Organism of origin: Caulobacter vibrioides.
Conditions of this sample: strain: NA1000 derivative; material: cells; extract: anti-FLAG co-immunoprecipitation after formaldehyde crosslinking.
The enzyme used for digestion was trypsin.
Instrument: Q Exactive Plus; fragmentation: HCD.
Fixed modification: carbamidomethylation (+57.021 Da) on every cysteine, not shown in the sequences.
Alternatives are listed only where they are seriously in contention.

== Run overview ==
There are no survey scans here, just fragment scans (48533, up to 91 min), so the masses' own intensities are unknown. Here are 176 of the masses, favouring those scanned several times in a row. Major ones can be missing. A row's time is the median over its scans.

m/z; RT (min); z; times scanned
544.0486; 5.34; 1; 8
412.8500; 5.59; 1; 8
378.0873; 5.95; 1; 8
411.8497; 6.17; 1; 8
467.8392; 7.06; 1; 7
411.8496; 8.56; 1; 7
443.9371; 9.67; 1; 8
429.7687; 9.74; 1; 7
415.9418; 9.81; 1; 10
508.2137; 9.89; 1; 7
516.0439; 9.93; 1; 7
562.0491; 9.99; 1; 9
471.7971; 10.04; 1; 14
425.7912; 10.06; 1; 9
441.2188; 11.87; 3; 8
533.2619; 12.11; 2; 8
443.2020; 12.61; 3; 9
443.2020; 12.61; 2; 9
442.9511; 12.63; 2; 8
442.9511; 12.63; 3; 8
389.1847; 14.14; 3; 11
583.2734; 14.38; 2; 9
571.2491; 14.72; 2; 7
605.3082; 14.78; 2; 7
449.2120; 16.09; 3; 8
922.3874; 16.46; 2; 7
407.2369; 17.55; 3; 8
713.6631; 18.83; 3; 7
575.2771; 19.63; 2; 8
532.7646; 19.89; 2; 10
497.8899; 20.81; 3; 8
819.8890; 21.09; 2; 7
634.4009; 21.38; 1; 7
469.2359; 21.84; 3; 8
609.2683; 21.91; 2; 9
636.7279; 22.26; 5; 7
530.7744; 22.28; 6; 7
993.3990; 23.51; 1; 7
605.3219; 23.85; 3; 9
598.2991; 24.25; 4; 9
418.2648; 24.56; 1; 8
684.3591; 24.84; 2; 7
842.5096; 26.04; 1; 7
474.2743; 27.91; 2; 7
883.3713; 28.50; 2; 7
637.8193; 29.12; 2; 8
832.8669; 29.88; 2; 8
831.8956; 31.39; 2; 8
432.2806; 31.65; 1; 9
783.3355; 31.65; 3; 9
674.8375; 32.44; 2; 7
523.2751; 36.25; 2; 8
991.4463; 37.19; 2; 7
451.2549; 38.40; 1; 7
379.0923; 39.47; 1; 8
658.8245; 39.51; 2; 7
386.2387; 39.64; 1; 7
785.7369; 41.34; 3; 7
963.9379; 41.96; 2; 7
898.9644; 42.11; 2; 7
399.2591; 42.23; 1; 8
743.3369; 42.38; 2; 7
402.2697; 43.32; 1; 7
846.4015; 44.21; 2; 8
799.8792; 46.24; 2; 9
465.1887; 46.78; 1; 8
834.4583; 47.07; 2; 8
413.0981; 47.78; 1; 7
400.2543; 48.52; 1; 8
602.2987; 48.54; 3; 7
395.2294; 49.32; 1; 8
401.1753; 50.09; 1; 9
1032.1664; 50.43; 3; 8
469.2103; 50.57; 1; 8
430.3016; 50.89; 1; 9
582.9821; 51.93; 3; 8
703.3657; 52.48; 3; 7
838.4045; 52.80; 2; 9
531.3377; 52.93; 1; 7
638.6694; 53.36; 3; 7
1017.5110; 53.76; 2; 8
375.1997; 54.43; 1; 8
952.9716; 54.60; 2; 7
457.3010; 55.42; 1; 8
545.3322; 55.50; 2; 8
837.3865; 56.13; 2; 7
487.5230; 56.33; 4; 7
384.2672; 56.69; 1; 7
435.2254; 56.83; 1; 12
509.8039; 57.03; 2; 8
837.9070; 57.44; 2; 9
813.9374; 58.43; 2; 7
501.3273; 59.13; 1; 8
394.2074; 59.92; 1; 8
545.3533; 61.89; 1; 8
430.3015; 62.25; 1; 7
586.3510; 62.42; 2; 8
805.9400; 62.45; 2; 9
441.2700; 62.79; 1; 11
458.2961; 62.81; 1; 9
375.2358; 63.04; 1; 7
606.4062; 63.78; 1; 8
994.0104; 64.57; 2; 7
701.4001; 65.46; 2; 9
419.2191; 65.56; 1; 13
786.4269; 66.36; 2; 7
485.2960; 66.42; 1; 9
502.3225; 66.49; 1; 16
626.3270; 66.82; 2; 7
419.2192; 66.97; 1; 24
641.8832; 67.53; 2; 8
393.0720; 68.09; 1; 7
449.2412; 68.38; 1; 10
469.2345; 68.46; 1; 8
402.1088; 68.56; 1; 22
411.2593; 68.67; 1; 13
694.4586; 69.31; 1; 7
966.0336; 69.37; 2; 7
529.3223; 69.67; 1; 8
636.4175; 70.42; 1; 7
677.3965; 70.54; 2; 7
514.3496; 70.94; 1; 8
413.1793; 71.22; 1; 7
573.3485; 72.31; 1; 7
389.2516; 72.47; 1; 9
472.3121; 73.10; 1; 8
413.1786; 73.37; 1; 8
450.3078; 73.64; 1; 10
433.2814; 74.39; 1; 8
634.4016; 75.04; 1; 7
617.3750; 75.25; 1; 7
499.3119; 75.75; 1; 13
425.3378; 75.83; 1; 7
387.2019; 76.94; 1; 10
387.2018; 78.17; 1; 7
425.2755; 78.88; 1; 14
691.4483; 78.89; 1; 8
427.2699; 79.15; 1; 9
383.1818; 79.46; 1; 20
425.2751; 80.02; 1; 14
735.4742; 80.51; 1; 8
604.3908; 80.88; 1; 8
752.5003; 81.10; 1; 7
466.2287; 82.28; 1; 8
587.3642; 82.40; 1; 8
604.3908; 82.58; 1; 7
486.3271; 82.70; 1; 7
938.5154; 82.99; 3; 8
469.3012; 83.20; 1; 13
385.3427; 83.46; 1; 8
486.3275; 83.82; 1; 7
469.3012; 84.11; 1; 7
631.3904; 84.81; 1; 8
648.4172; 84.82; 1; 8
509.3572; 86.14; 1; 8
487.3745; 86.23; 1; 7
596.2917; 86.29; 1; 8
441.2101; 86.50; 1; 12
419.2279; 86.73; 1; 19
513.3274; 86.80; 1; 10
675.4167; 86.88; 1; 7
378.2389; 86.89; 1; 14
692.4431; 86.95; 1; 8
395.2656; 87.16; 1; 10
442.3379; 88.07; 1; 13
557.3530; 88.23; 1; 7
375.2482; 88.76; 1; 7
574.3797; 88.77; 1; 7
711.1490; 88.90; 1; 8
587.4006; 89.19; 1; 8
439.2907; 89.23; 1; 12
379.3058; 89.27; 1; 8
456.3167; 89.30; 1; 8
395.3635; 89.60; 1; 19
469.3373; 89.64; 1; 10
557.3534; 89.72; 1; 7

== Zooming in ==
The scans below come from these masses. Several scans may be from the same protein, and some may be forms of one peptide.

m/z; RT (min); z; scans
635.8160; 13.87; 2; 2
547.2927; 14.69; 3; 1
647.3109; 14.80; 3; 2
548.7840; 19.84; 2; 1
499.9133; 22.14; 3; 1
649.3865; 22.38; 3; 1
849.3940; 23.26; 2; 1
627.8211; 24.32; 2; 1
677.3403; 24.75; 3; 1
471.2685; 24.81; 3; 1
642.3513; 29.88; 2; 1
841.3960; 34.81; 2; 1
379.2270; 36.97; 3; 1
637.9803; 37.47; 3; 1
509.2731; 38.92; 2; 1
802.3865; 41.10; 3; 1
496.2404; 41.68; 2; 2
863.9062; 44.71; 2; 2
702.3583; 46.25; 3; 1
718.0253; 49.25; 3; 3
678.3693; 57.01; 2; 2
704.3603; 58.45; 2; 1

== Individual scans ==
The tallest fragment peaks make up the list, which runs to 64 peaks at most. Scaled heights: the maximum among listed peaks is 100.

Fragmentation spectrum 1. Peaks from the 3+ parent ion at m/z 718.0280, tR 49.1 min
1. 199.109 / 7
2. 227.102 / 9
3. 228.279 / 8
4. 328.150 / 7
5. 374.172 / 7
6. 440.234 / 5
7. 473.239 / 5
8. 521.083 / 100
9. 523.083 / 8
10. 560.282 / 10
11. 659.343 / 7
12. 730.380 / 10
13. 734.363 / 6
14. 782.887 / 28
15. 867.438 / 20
Peptide call: TPEFLPLSDDAVHAVSGPSGR
Assignment confidence: 0.90
From: PhoH-like protein (phoH, A0A0H3C556)
Fragment assignments:
ion	m/z
y16++	782.89
y9+	867.44
y6+	560.28
y8+	730.38
internal-PE	227.10
y7+	659.34
b2+	199.11
internal-PEF	374.17
b3+	328.15
y15++	734.36
y5+	473.24

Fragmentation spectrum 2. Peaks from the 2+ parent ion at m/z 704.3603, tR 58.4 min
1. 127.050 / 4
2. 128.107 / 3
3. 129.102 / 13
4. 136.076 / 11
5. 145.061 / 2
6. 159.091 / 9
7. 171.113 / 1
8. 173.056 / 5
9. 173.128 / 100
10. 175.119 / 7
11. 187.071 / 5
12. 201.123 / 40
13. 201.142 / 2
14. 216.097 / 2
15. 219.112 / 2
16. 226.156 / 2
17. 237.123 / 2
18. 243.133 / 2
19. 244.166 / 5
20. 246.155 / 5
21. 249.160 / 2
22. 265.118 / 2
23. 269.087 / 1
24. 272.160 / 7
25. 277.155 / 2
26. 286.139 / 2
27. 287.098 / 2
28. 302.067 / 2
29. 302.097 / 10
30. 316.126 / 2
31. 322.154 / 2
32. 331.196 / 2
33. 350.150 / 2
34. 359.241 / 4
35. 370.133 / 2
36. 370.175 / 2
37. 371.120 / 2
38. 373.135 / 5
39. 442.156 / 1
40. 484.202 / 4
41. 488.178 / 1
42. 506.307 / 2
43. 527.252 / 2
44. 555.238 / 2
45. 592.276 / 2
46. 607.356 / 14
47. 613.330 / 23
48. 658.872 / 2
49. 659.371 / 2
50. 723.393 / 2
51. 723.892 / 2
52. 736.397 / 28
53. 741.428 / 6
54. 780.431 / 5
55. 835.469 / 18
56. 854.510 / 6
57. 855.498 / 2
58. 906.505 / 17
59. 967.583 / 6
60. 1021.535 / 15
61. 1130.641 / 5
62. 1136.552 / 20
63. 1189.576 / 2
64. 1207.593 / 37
Peptide call: SIADDAVETFLAR
Assignment confidence: 0.99
From: TetR-family transcriptional regulator (CCNA_00967, A0A0H3C628)
Fragment assignments:
ion	m/z
a2+	173.13
b2+	201.12
y11+	1207.59
y6+	736.40
y10+	1136.55
y7+	835.47
y8+	906.51
y9+	1021.54
y5+	607.36
internal-ADD	302.10
y1+	175.12
b3+	272.16
a3+	244.17
internal-AD	187.07
internal-ADDA	373.14
y2+	246.16
b5-H2O+	484.20
y3+	359.24
y4+	506.31
b6-H2O+	555.24
y11-H2O+	1189.58
internal-DAV	286.14
internal-AV	171.11

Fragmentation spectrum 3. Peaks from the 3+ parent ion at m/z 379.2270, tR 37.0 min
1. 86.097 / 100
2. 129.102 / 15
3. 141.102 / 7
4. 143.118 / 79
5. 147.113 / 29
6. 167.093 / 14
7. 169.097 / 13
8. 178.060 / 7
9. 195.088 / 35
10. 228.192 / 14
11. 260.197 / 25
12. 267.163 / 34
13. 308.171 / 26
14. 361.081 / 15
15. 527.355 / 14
Peptide call: GIGHLMPAVIK
Assignment confidence: 0.90
From: GTPase Der (der, A0A0H3CA55)
Fragment assignments:
ion	m/z
immonium L/I	86.10
a2+	143.12
internal-GH	195.09
y1+	147.11
internal-IGH	308.17
y2+	260.20
y1-H2O+	129.10
y5+	527.36
internal-GH-CO	167.09
internal-PA	169.10
internal-PA-CO	141.10

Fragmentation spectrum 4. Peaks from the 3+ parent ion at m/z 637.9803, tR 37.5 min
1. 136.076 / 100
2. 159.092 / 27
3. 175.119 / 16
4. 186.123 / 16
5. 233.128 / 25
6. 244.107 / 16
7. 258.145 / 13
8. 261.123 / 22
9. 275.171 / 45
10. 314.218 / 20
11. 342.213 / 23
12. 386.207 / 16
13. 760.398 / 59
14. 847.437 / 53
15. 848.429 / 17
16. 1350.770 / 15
Peptide call: GKGVPYEGNYSGWLEQK
Assignment confidence: 0.90
From: Energy-dependent translational throttle protein EttA (ettA, A0A0H3CA59)
Fragment assignments:
ion	m/z
immonium Y	136.08
y6+	760.40
y7+	847.44
y2+	275.17
immonium W	159.09
internal-PY-CO	233.13
b4+	342.21
internal-PY	261.12
a4+	314.22
y3-H2O+	386.21
internal-GW	244.11
b2+	186.12
y2-NH3+	258.15

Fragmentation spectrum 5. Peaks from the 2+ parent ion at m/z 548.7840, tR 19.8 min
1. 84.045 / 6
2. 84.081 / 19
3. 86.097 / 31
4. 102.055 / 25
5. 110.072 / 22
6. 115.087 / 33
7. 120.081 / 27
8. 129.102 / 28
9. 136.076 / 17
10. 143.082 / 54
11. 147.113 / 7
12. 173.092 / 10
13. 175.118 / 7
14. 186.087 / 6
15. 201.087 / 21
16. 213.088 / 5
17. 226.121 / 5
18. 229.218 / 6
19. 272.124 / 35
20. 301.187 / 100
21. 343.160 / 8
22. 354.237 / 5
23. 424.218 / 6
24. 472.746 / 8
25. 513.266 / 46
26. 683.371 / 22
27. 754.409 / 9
Peptide call: AAEAAGLPDPGK
Assignment confidence: 0.99
From: GTPase Der (der, A0A0H3CA55)
Fragment assignments:
ion	m/z
y3+	301.19
b2+	143.08
y5+	513.27
b3+	272.12
a2+	115.09
immonium L/I	86.10
y1-H2O+	129.10
immonium E	102.06
y7+	683.37
internal-AE	201.09
immonium K-NH3	84.08
internal-AE-CO	173.09
y8+	754.41
b4+	343.16
y1+	147.11
immonium E-H2O	84.05
internal-PD	213.09

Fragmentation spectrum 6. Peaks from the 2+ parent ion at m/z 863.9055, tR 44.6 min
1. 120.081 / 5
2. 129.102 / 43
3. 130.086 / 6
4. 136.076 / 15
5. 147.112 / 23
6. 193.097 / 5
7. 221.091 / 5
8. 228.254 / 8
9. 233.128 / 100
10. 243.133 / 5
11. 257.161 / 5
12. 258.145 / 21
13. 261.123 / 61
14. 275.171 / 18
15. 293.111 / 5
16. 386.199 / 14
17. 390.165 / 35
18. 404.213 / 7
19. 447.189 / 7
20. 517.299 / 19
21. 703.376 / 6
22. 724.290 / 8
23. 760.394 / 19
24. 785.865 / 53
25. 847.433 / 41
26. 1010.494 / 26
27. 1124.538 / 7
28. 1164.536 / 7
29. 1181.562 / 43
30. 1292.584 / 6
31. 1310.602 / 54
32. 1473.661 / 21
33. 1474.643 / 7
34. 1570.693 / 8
Compared with scan 4, the neutral mass is about 185.12 Da lighter. Shared peaks include scan 4's y2+, y6+ and y7+.
Peptide call: GVPYEGNYSGWLEQK
Assignment confidence: 0.99
From: Energy-dependent translational throttle protein EttA (ettA, A0A0H3CA59)
Fragment assignments:
ion	m/z
internal-PY-CO	233.13
internal-PY	261.12
y11+	1310.60
y13++	785.87
a2+	129.10
y10+	1181.56
y7+	847.43
internal-PYE	390.17
y8+	1010.49
y1+	147.11
y12+	1473.66
y2-NH3+	258.15
y4+	517.30
y6+	760.39
y2+	275.17
immonium Y	136.08
y3-H2O+	386.20
internal-PYEGNY	724.29
y10-NH3+	1164.54
y9+	1124.54
y3+	404.21
internal-PYEG	447.19
y1-NH3+	130.09
y11-H2O+	1292.58
y5+	703.38
y2-H2O+	257.16
internal-YE	293.11
internal-LE	243.13

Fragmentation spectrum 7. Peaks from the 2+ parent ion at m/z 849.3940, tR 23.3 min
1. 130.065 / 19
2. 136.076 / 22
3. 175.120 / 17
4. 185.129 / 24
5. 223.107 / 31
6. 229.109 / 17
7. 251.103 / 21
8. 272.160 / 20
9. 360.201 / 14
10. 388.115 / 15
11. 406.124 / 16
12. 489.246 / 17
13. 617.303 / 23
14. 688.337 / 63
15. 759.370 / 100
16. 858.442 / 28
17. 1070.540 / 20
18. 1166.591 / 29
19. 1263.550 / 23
Peptide call: LASYEEM[+15.9949]VAAQENAR
Assignment confidence: 0.99
From: Energy-dependent translational throttle protein EttA (ettA, A0A0H3CA59)
Fragment assignments:
ion	m/z
y7+	759.37
y6+	688.34
internal-SY-CO	223.11
y8+	858.44
b2+	185.13
y11+	1263.55
y5+	617.30
immonium Y	136.08
internal-SY	251.10
b3+	272.16
y1+	175.12
y4+	489.25
y3+	360.20

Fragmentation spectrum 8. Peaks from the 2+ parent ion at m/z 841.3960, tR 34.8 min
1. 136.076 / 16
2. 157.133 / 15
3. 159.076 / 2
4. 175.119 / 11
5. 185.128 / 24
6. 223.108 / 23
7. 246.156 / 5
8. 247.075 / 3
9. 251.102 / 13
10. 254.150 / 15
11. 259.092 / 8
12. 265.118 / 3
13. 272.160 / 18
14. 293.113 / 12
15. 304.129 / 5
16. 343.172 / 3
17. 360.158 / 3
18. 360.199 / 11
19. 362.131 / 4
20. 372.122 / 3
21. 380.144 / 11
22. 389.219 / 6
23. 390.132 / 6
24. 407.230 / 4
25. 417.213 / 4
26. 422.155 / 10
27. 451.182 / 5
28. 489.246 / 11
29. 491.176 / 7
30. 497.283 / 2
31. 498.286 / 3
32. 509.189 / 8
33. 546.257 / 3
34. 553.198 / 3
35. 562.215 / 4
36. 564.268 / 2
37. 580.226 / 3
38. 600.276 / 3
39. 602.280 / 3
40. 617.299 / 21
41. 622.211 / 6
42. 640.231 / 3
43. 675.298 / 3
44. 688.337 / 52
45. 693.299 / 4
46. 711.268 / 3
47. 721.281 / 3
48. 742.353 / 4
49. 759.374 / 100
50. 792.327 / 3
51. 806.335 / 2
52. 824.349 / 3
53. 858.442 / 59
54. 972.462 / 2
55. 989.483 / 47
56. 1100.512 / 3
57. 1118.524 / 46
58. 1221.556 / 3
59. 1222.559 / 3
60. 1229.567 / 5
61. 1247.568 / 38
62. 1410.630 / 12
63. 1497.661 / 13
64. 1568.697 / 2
Compared with scan 7, the neutral mass is about 16.00 Da lighter. The peaks in common include that scan's b3+, y1+, y3+, y4+, y5+, y6+, y7+ and y8+. Shifted by that mass: scan 7's y11+ to 1247.57.
Peptide call: LASYEEMVAAQENAR
Assignment confidence: 0.99
From: Energy-dependent translational throttle protein EttA (ettA, A0A0H3CA59)
Fragment assignments:
ion	m/z
y7+	759.37
y8+	858.44
y6+	688.34
y9+	989.48
y10+	1118.52
y11+	1247.57
b2+	185.13
internal-SY-CO	223.11
y5+	617.30
b3+	272.16
immonium Y	136.08
a2+	157.13
b3-H2O+	254.15
internal-SY	251.10
y13+	1497.66
internal-YE	293.11
y12+	1410.63
y1+	175.12
y4+	489.25
y3+	360.20
internal-SYE	380.14
internal-YEE	422.16
internal-EE	259.09
internal-SYEE	509.19
internal-EEM	390.13
y11-H2O+	1229.57
y2+	246.16
internal-ASYE	451.18
y7-NH3+	742.35
b4-H2O+	417.21
internal-SYE-H2O	362.13
y5-NH3+	600.28
b5-H2O+	546.26
y10-H2O+	1100.51
internal-EEM-H2O	372.12
b6-H2O+	675.30
internal-YE-CO	265.12
y3-NH3+	343.17
internal-EMV	360.16
b7+	824.35
internal-YEEM	553.20
b7-H2O+	806.34
b5+	564.27
y14+	1568.70
y9-NH3+	972.46
internal-AS	159.08

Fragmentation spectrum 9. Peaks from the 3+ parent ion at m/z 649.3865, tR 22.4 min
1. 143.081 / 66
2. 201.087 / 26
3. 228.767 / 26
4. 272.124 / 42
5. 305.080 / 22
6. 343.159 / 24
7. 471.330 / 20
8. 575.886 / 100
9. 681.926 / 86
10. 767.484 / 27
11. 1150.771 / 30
Relative to scan 5, the neutral mass is about 849.58 Da heavier. Recurring here: scan 5's b2+, b3+ and b4+. Shifted by that mass: scan 5's y3+ to 1150.77 (y11+ here).
Peptide call: AAEAAGLPDPGKVAVKPVKK
Assignment confidence: 0.90
From: GTPase Der (der, A0A0H3CA55)
Fragment assignments:
ion	m/z
y11++	575.89
y13++	681.93
b2+	143.08
b3+	272.12
y11+	1150.77
internal-AE	201.09
b4+	343.16
y4+	471.33

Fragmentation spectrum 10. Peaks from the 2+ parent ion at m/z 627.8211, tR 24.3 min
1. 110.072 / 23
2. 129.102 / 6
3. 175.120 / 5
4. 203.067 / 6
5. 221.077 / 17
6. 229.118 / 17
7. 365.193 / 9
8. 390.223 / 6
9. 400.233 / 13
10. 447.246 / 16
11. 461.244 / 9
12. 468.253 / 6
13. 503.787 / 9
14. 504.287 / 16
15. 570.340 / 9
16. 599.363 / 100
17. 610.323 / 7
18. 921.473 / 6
Peptide call: WTQLQHGQTR
Assignment confidence: 0.60
Lower-ranked matches: something unlisted 0.40
From: GNAT-family holdfast biogenesis protein HfsK (hfsK, A0A0H3CE47), if the peptide is right
Fragment assignments:
ion	m/z
immonium H	110.07
y4+	461.24
y1+	175.12

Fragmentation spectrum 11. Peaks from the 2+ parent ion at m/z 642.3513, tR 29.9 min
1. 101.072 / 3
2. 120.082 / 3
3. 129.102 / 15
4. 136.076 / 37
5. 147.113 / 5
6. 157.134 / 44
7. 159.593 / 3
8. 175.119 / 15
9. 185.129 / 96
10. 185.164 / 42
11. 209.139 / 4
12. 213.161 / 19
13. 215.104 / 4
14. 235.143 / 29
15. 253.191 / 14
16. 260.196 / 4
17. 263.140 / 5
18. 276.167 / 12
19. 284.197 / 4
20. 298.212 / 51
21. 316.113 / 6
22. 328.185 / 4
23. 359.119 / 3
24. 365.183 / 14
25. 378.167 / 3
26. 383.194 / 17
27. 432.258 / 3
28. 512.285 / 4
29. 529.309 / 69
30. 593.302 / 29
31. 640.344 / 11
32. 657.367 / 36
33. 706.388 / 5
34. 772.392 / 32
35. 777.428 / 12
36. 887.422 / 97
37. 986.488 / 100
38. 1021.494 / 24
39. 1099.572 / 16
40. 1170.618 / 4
Peptide call: LAIVDDQPGVTR
Assignment confidence: 0.99
From: GTPase Der (der, A0A0H3CA55)
Fragment assignments:
ion	m/z
y9+	986.49
y8+	887.42
b2+	185.13
y5+	529.31
b3+	298.21
a2+	157.13
internal-IV-CO	185.16
y6+	657.37
y7+	772.39
internal-IV	213.16
y10+	1099.57
y1+	175.12
y2+	276.17
y6-NH3+	640.34
internal-AIV	284.20
y11+	1170.62
internal-IVD	328.19
internal-VD	215.10
y5-NH3+	512.29
immonium Q	101.07
internal-DDQ	359.12
y4+	432.26

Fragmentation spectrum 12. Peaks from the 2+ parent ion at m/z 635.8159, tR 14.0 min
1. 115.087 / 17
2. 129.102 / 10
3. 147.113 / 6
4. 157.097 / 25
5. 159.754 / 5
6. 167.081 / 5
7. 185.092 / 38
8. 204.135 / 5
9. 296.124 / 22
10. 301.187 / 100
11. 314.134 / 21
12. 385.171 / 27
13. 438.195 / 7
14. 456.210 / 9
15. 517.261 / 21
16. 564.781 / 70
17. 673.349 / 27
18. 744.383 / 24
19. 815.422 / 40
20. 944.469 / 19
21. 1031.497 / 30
Peptide call: AAPSEAAGVSEPGK
Assignment confidence: 0.99
From: GTPase Der (der, A0A0H3CA55)
Fragment assignments:
ion	m/z
y3+	301.19
y12++	564.78
y9+	815.42
internal-PS	185.09
y11+	1031.50
y7+	673.35
internal-APSE	385.17
internal-GV	157.10
y8+	744.38
internal-PSE-H2O	296.12
y5+	517.26
internal-PSE	314.13
y10+	944.47
a2+	115.09
y1-H2O+	129.10
b5+	456.21
b5-H2O+	438.20
y1+	147.11
y2+	204.14
internal-PS-H2O	167.08

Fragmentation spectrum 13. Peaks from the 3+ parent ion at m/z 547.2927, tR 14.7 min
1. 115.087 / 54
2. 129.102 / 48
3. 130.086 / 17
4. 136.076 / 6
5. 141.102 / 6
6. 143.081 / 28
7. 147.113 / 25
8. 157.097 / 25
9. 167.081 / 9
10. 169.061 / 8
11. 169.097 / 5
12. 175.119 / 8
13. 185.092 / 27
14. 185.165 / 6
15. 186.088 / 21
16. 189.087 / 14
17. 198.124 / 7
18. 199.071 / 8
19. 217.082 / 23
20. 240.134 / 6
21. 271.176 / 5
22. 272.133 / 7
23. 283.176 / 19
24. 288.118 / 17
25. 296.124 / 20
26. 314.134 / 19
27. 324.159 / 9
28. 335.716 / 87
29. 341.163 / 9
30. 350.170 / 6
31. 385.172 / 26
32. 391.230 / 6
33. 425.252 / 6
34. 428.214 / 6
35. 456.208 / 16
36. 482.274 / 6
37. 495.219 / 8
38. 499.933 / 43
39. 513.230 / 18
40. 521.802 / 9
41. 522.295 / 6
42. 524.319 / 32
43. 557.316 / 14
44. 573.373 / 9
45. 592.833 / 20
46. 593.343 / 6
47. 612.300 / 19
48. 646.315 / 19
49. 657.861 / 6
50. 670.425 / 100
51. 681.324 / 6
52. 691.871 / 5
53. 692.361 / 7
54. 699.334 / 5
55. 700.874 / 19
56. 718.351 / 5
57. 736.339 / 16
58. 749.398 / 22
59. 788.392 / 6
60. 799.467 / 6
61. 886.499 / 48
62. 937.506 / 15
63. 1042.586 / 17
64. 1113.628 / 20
Against scan 12, this peptide measures about 369.24 Da heavier. Shared peaks include that scan's b5+ and y1+. Moved by the same mass: scan 12's y2+ to 573.37 (y6+ here), y3+ to 670.43 (y7+ here), y5+ to 886.50 (y9+ here), y7+ to 1042.59 (y11+ here), y8+ to 1113.63 (y12+ here).
Peptide call: AAPSEAAGVSEPGKAAVK
Assignment confidence: 0.99
From: GTPase Der (der, A0A0H3CA55)
Fragment assignments:
ion	m/z
y7+	670.43
y7++	335.72
a2+	115.09
y9+	886.50
y1-H2O+	129.10
y16+++	499.93
internal-PGKAAV	524.32
b2+	143.08
internal-PS	185.09
internal-APSE	385.17
internal-GV	157.10
y1+	147.11
internal-SE	217.08
y16++	749.40
y13++	592.83
internal-PSE-H2O	296.12
y12+	1113.63
y15++	700.87
internal-PGK	283.18
internal-PSE	314.13
internal-PSEAAG	513.23
y1-NH3+	130.09
internal-SEA	288.12
y11+	1042.59
b5+	456.21
y12++	557.32
internal-SE-CO	189.09
y6+	573.37
internal-PS-H2O	167.08
y11++	521.80
internal-SE-H2O	199.07
y15-NH3++	692.36
a5+	428.21
y8-H2O++	391.23
internal-AP-CO	141.10
internal-PGKAA	425.25
b3+	240.13
y8+	799.47
internal-KAA	271.18
y15-H2O++	691.87
internal-AP	169.10

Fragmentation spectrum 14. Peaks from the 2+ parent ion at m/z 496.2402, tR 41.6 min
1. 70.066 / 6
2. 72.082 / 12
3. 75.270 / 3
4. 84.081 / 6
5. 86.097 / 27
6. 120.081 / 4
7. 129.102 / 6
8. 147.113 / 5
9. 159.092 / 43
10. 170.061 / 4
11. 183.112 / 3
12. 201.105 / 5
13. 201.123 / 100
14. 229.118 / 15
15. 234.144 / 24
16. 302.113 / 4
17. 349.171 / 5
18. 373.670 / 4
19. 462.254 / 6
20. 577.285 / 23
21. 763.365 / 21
Peptide call: DLWDIDSK
Assignment confidence: 0.99
From: Energy-dependent translational throttle protein EttA (ettA, A0A0H3CA59)
Fragment assignments:
ion	m/z
a2+	201.12
immonium W	159.09
immonium L/I	86.10
y2+	234.14
y5+	577.29
y6+	763.37
b2+	229.12
immonium K-NH3	84.08
y1-H2O+	129.10
y4+	462.25
y1+	147.11
y3+	349.17
internal-WD	302.11
y6-NH3++	373.67

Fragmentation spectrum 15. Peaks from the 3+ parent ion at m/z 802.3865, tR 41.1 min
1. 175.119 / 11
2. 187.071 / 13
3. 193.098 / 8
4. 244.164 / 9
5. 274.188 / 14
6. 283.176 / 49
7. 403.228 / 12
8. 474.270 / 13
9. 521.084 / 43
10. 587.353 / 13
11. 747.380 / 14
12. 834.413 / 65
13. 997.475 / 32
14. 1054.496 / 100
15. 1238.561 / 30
Peptide call: DADGGPGKPISEGGLGYSCLAEVR
Assignment confidence: 0.90
From: Fumarylacetoacetase superfamily protein (CCNA_02614, A0A0H3CB03)
Fragment assignments:
ion	m/z
y9+	1054.50
y7+	834.41
internal-PGK	283.18
y8+	997.48
b14+	1238.56
y2+	274.19
y6+	747.38
b2+	187.07
y4+	474.27
y5+	587.35
y3+	403.23
y1+	175.12

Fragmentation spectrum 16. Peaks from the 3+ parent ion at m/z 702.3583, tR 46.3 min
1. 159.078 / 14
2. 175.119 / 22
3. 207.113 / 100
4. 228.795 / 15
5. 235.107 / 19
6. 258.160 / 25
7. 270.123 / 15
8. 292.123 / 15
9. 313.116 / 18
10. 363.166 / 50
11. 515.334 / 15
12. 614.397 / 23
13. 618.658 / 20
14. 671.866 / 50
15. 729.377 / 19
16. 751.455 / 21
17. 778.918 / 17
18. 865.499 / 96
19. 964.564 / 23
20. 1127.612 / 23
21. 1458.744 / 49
Peptide call: AYQWVDGSAYVNHVQLVR
Assignment confidence: 0.99
From: Fumarylacetoacetase superfamily protein (CCNA_02614, A0A0H3CB03)
Fragment assignments:
ion	m/z
a2+	207.11
y7+	865.50
y12++	671.87
b3+	363.17
y8+	964.56
y9+	1127.61
y5+	614.40
y1+	175.12
y6+	751.46
y13++	729.38
b2+	235.11
y14++	778.92
y4+	515.33
internal-SA	159.08

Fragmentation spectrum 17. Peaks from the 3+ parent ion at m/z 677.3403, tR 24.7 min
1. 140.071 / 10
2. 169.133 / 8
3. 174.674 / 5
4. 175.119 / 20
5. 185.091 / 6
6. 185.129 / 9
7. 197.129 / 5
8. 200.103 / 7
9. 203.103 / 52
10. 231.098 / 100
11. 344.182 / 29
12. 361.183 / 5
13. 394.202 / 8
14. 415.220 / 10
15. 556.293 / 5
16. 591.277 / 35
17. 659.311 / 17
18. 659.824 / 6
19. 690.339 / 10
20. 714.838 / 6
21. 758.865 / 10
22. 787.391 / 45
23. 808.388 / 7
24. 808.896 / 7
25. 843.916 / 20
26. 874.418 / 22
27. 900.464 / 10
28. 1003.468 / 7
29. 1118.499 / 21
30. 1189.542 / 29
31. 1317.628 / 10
Peptide call: TELAVAQKADESPVTEADR
Assignment confidence: 0.99
From: 3'(2'),5'-bisphosphate nucleotidase CysQ (cysQ, A0A0H3CCK9)
Fragment assignments:
ion	m/z
b2+	231.10
a2+	203.10
y7+	787.39
y5+	591.28
y11+	1189.54
b3+	344.18
y8+	874.42
y10+	1118.50
y16++	843.92
y1+	175.12
y12++	659.31
y12+	1317.63
y6+	690.34
y17++	900.46
b4+	415.22
y14++	758.87
internal-LA	185.13
internal-PV-CO	169.13
y7++	394.20
internal-AQ	200.10
y9+	1003.47
y13-NH3++	714.84
internal-SP	185.09
y3+	361.18
internal-PV	197.13

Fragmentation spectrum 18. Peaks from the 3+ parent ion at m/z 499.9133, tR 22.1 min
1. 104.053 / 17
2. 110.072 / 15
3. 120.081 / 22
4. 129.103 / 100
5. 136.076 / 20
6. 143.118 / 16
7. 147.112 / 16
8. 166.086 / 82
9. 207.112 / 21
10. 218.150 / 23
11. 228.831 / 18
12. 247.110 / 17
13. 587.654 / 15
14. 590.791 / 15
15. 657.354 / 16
Peptide call: VM[+15.9949]AGLDKEFSGEAK
Assignment confidence: 0.90
From: Energy-dependent translational throttle protein EttA (ettA, A0A0H3CA59)
Fragment assignments:
ion	m/z
y1-H2O+	129.10
y2+	218.15
immonium F	120.08
b2+	247.11
immonium M	104.05
y1+	147.11
y11++	590.79

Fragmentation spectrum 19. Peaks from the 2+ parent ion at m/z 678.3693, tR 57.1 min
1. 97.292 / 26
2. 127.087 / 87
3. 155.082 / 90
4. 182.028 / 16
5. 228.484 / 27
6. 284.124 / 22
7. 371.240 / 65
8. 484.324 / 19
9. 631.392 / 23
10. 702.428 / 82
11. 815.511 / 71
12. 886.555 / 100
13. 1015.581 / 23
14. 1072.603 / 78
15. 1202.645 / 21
Peptide call: GPEGEALAFLPVR
Assignment confidence: 0.99
From: GNAT-family holdfast biogenesis protein HfsK (hfsK, A0A0H3CE47)
Fragment assignments:
ion	m/z
y8+	886.56
b2+	155.08
a2+	127.09
y6+	702.43
y10+	1072.60
y7+	815.51
y3+	371.24
y5+	631.39
y9+	1015.58
b3+	284.12
y4+	484.32

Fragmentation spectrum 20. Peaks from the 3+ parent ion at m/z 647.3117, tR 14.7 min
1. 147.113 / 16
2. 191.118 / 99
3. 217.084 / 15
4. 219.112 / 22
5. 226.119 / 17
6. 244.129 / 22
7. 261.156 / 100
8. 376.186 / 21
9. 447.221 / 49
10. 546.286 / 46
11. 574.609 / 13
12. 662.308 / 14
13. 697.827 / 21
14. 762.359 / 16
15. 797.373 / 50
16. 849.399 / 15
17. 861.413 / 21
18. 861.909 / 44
Peptide call: AFKDGLKDESSSEVADNK
Assignment confidence: 0.99
From: Sec-independent protein translocase protein TatA (tatA, B8GX57)
Fragment assignments:
ion	m/z
y2+	261.16
a2+	191.12
y15++	797.37
y4+	447.22
y5+	546.29
y2-NH3+	244.13
b2+	219.11
b13++	697.83
y3+	376.19
y16++	861.41
y7+	762.36
y1+	147.11
internal-ES	217.08
y8+	849.40
y16+++	574.61

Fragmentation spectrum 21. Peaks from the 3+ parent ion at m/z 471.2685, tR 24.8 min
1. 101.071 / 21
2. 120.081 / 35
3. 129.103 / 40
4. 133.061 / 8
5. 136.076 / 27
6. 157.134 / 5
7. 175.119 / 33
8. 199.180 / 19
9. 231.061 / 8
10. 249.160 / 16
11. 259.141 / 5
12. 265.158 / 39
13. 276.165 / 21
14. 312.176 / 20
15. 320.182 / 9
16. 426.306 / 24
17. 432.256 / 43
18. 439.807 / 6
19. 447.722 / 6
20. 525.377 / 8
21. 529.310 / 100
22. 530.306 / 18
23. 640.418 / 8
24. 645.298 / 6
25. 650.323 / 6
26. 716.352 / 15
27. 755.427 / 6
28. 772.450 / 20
Compared with scan 11, the neutral mass is about 128.10 Da heavier. Recurring here: that scan's y1+, y2+, y4+ and y5+. Shifted by that mass: that scan's b3+ to 426.31 (b4+ here).
Peptide call: KLAIVDDQPGVTR
Assignment confidence: 0.99
From: GTPase Der (der, A0A0H3CA55)
Fragment assignments:
ion	m/z
y5+	529.31
y4+	432.26
y5++	265.16
y1+	175.12
b4+	426.31
y2+	276.17
immonium Q	101.07
y6-H2O++	320.18
internal-DD	231.06
b5+	525.38
b7+	755.43
y2-NH3+	259.14

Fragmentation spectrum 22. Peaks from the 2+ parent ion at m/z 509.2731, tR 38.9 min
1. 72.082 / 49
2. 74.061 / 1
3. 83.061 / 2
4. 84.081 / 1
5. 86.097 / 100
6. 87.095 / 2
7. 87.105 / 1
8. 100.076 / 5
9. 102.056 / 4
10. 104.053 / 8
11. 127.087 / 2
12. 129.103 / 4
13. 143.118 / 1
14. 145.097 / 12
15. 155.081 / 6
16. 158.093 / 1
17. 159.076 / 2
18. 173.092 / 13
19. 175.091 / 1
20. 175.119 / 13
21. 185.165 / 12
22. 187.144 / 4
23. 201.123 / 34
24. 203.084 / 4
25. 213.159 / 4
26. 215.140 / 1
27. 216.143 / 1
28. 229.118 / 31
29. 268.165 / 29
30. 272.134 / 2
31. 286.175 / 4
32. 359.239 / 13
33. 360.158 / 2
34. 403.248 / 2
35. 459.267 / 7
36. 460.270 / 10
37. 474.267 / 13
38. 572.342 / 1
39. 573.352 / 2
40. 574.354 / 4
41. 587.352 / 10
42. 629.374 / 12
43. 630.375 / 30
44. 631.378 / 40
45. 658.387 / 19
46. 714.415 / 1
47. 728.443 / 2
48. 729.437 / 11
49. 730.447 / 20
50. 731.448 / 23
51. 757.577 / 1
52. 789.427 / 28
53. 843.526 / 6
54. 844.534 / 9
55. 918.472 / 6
Peptide call: VEMAIDALR
Assignment confidence: 0.99
From: Energy-dependent translational throttle protein EttA (ettA, A0A0H3CA59)
Fragment assignments:
ion	m/z
immonium L/I	86.10
immonium V	72.08
a2+	201.12
b2+	229.12
y7+	789.43
y6+	658.39
y1+	175.12
y3+	359.24
y4+	474.27
y5+	587.35
immonium M	104.05
y8+	918.47
immonium E	102.06
internal-MA	203.08
b3+	360.16
y1-NH3+	158.09
internal-MA-CO	175.09

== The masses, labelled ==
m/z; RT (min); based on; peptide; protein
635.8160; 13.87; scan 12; AAPSEAAGVSEPGK; der
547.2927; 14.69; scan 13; AAPSEAAGVSEPGKAAVK; der
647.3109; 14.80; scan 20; AFKDGLKDESSSEVADNK; tatA
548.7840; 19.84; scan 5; AAEAAGLPDPGK; der
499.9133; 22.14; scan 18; VM[+15.9949]AGLDKEFSGEAK; ettA
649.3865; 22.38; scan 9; AAEAAGLPDPGKVAVKPVKK; der
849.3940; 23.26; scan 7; LASYEEM[+15.9949]VAAQENAR; ettA
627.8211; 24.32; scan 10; WTQLQHGQTR (uncertain); hfsK, if the peptide is right
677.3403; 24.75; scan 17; TELAVAQKADESPVTEADR; cysQ
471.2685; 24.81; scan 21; KLAIVDDQPGVTR; der
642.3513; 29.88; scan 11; LAIVDDQPGVTR; der
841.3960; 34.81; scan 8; LASYEEMVAAQENAR; ettA
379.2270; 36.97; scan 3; GIGHLMPAVIK; der
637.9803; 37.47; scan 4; GKGVPYEGNYSGWLEQK; ettA
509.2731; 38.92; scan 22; VEMAIDALR; ettA
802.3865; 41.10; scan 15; DADGGPGKPISEGGLGYSCLAEVR; Fumarylacetoacetase superfamily protein (A0A0H3CB03)
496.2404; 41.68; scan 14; DLWDIDSK; ettA
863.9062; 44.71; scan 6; GVPYEGNYSGWLEQK; ettA
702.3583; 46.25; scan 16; AYQWVDGSAYVNHVQLVR; Fumarylacetoacetase superfamily protein (A0A0H3CB03)
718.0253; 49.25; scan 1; TPEFLPLSDDAVHAVSGPSGR; phoH
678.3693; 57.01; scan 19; GPEGEALAFLPVR; hfsK
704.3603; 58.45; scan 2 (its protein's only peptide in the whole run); SIADDAVETFLAR; TetR-family transcriptional regulator (A0A0H3C628) (rests on one peptide)

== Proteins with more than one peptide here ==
- Scans 3, 5, 9, 11, 12, 13 and 21: 7 peptides of GTPase Der (der, A0A0H3CA55). These scans cover residues 26-38, 338-348, 489-508 and 516-533 of its 588 residues.
- Scans 4, 6, 7, 8, 14, 18 and 22: 6 peptides of Energy-dependent translational throttle protein EttA (ettA, A0A0H3CA59). These scans cover residues 52-65, 134-150, 233-249 and 289-303 of its 555 residues.
- Scans 15 and 16: 2 peptides of Fumarylacetoacetase superfamily protein (CCNA_02614, A0A0H3CB03). These scans cover residues 77-94 and 268-291 of its 335 residues.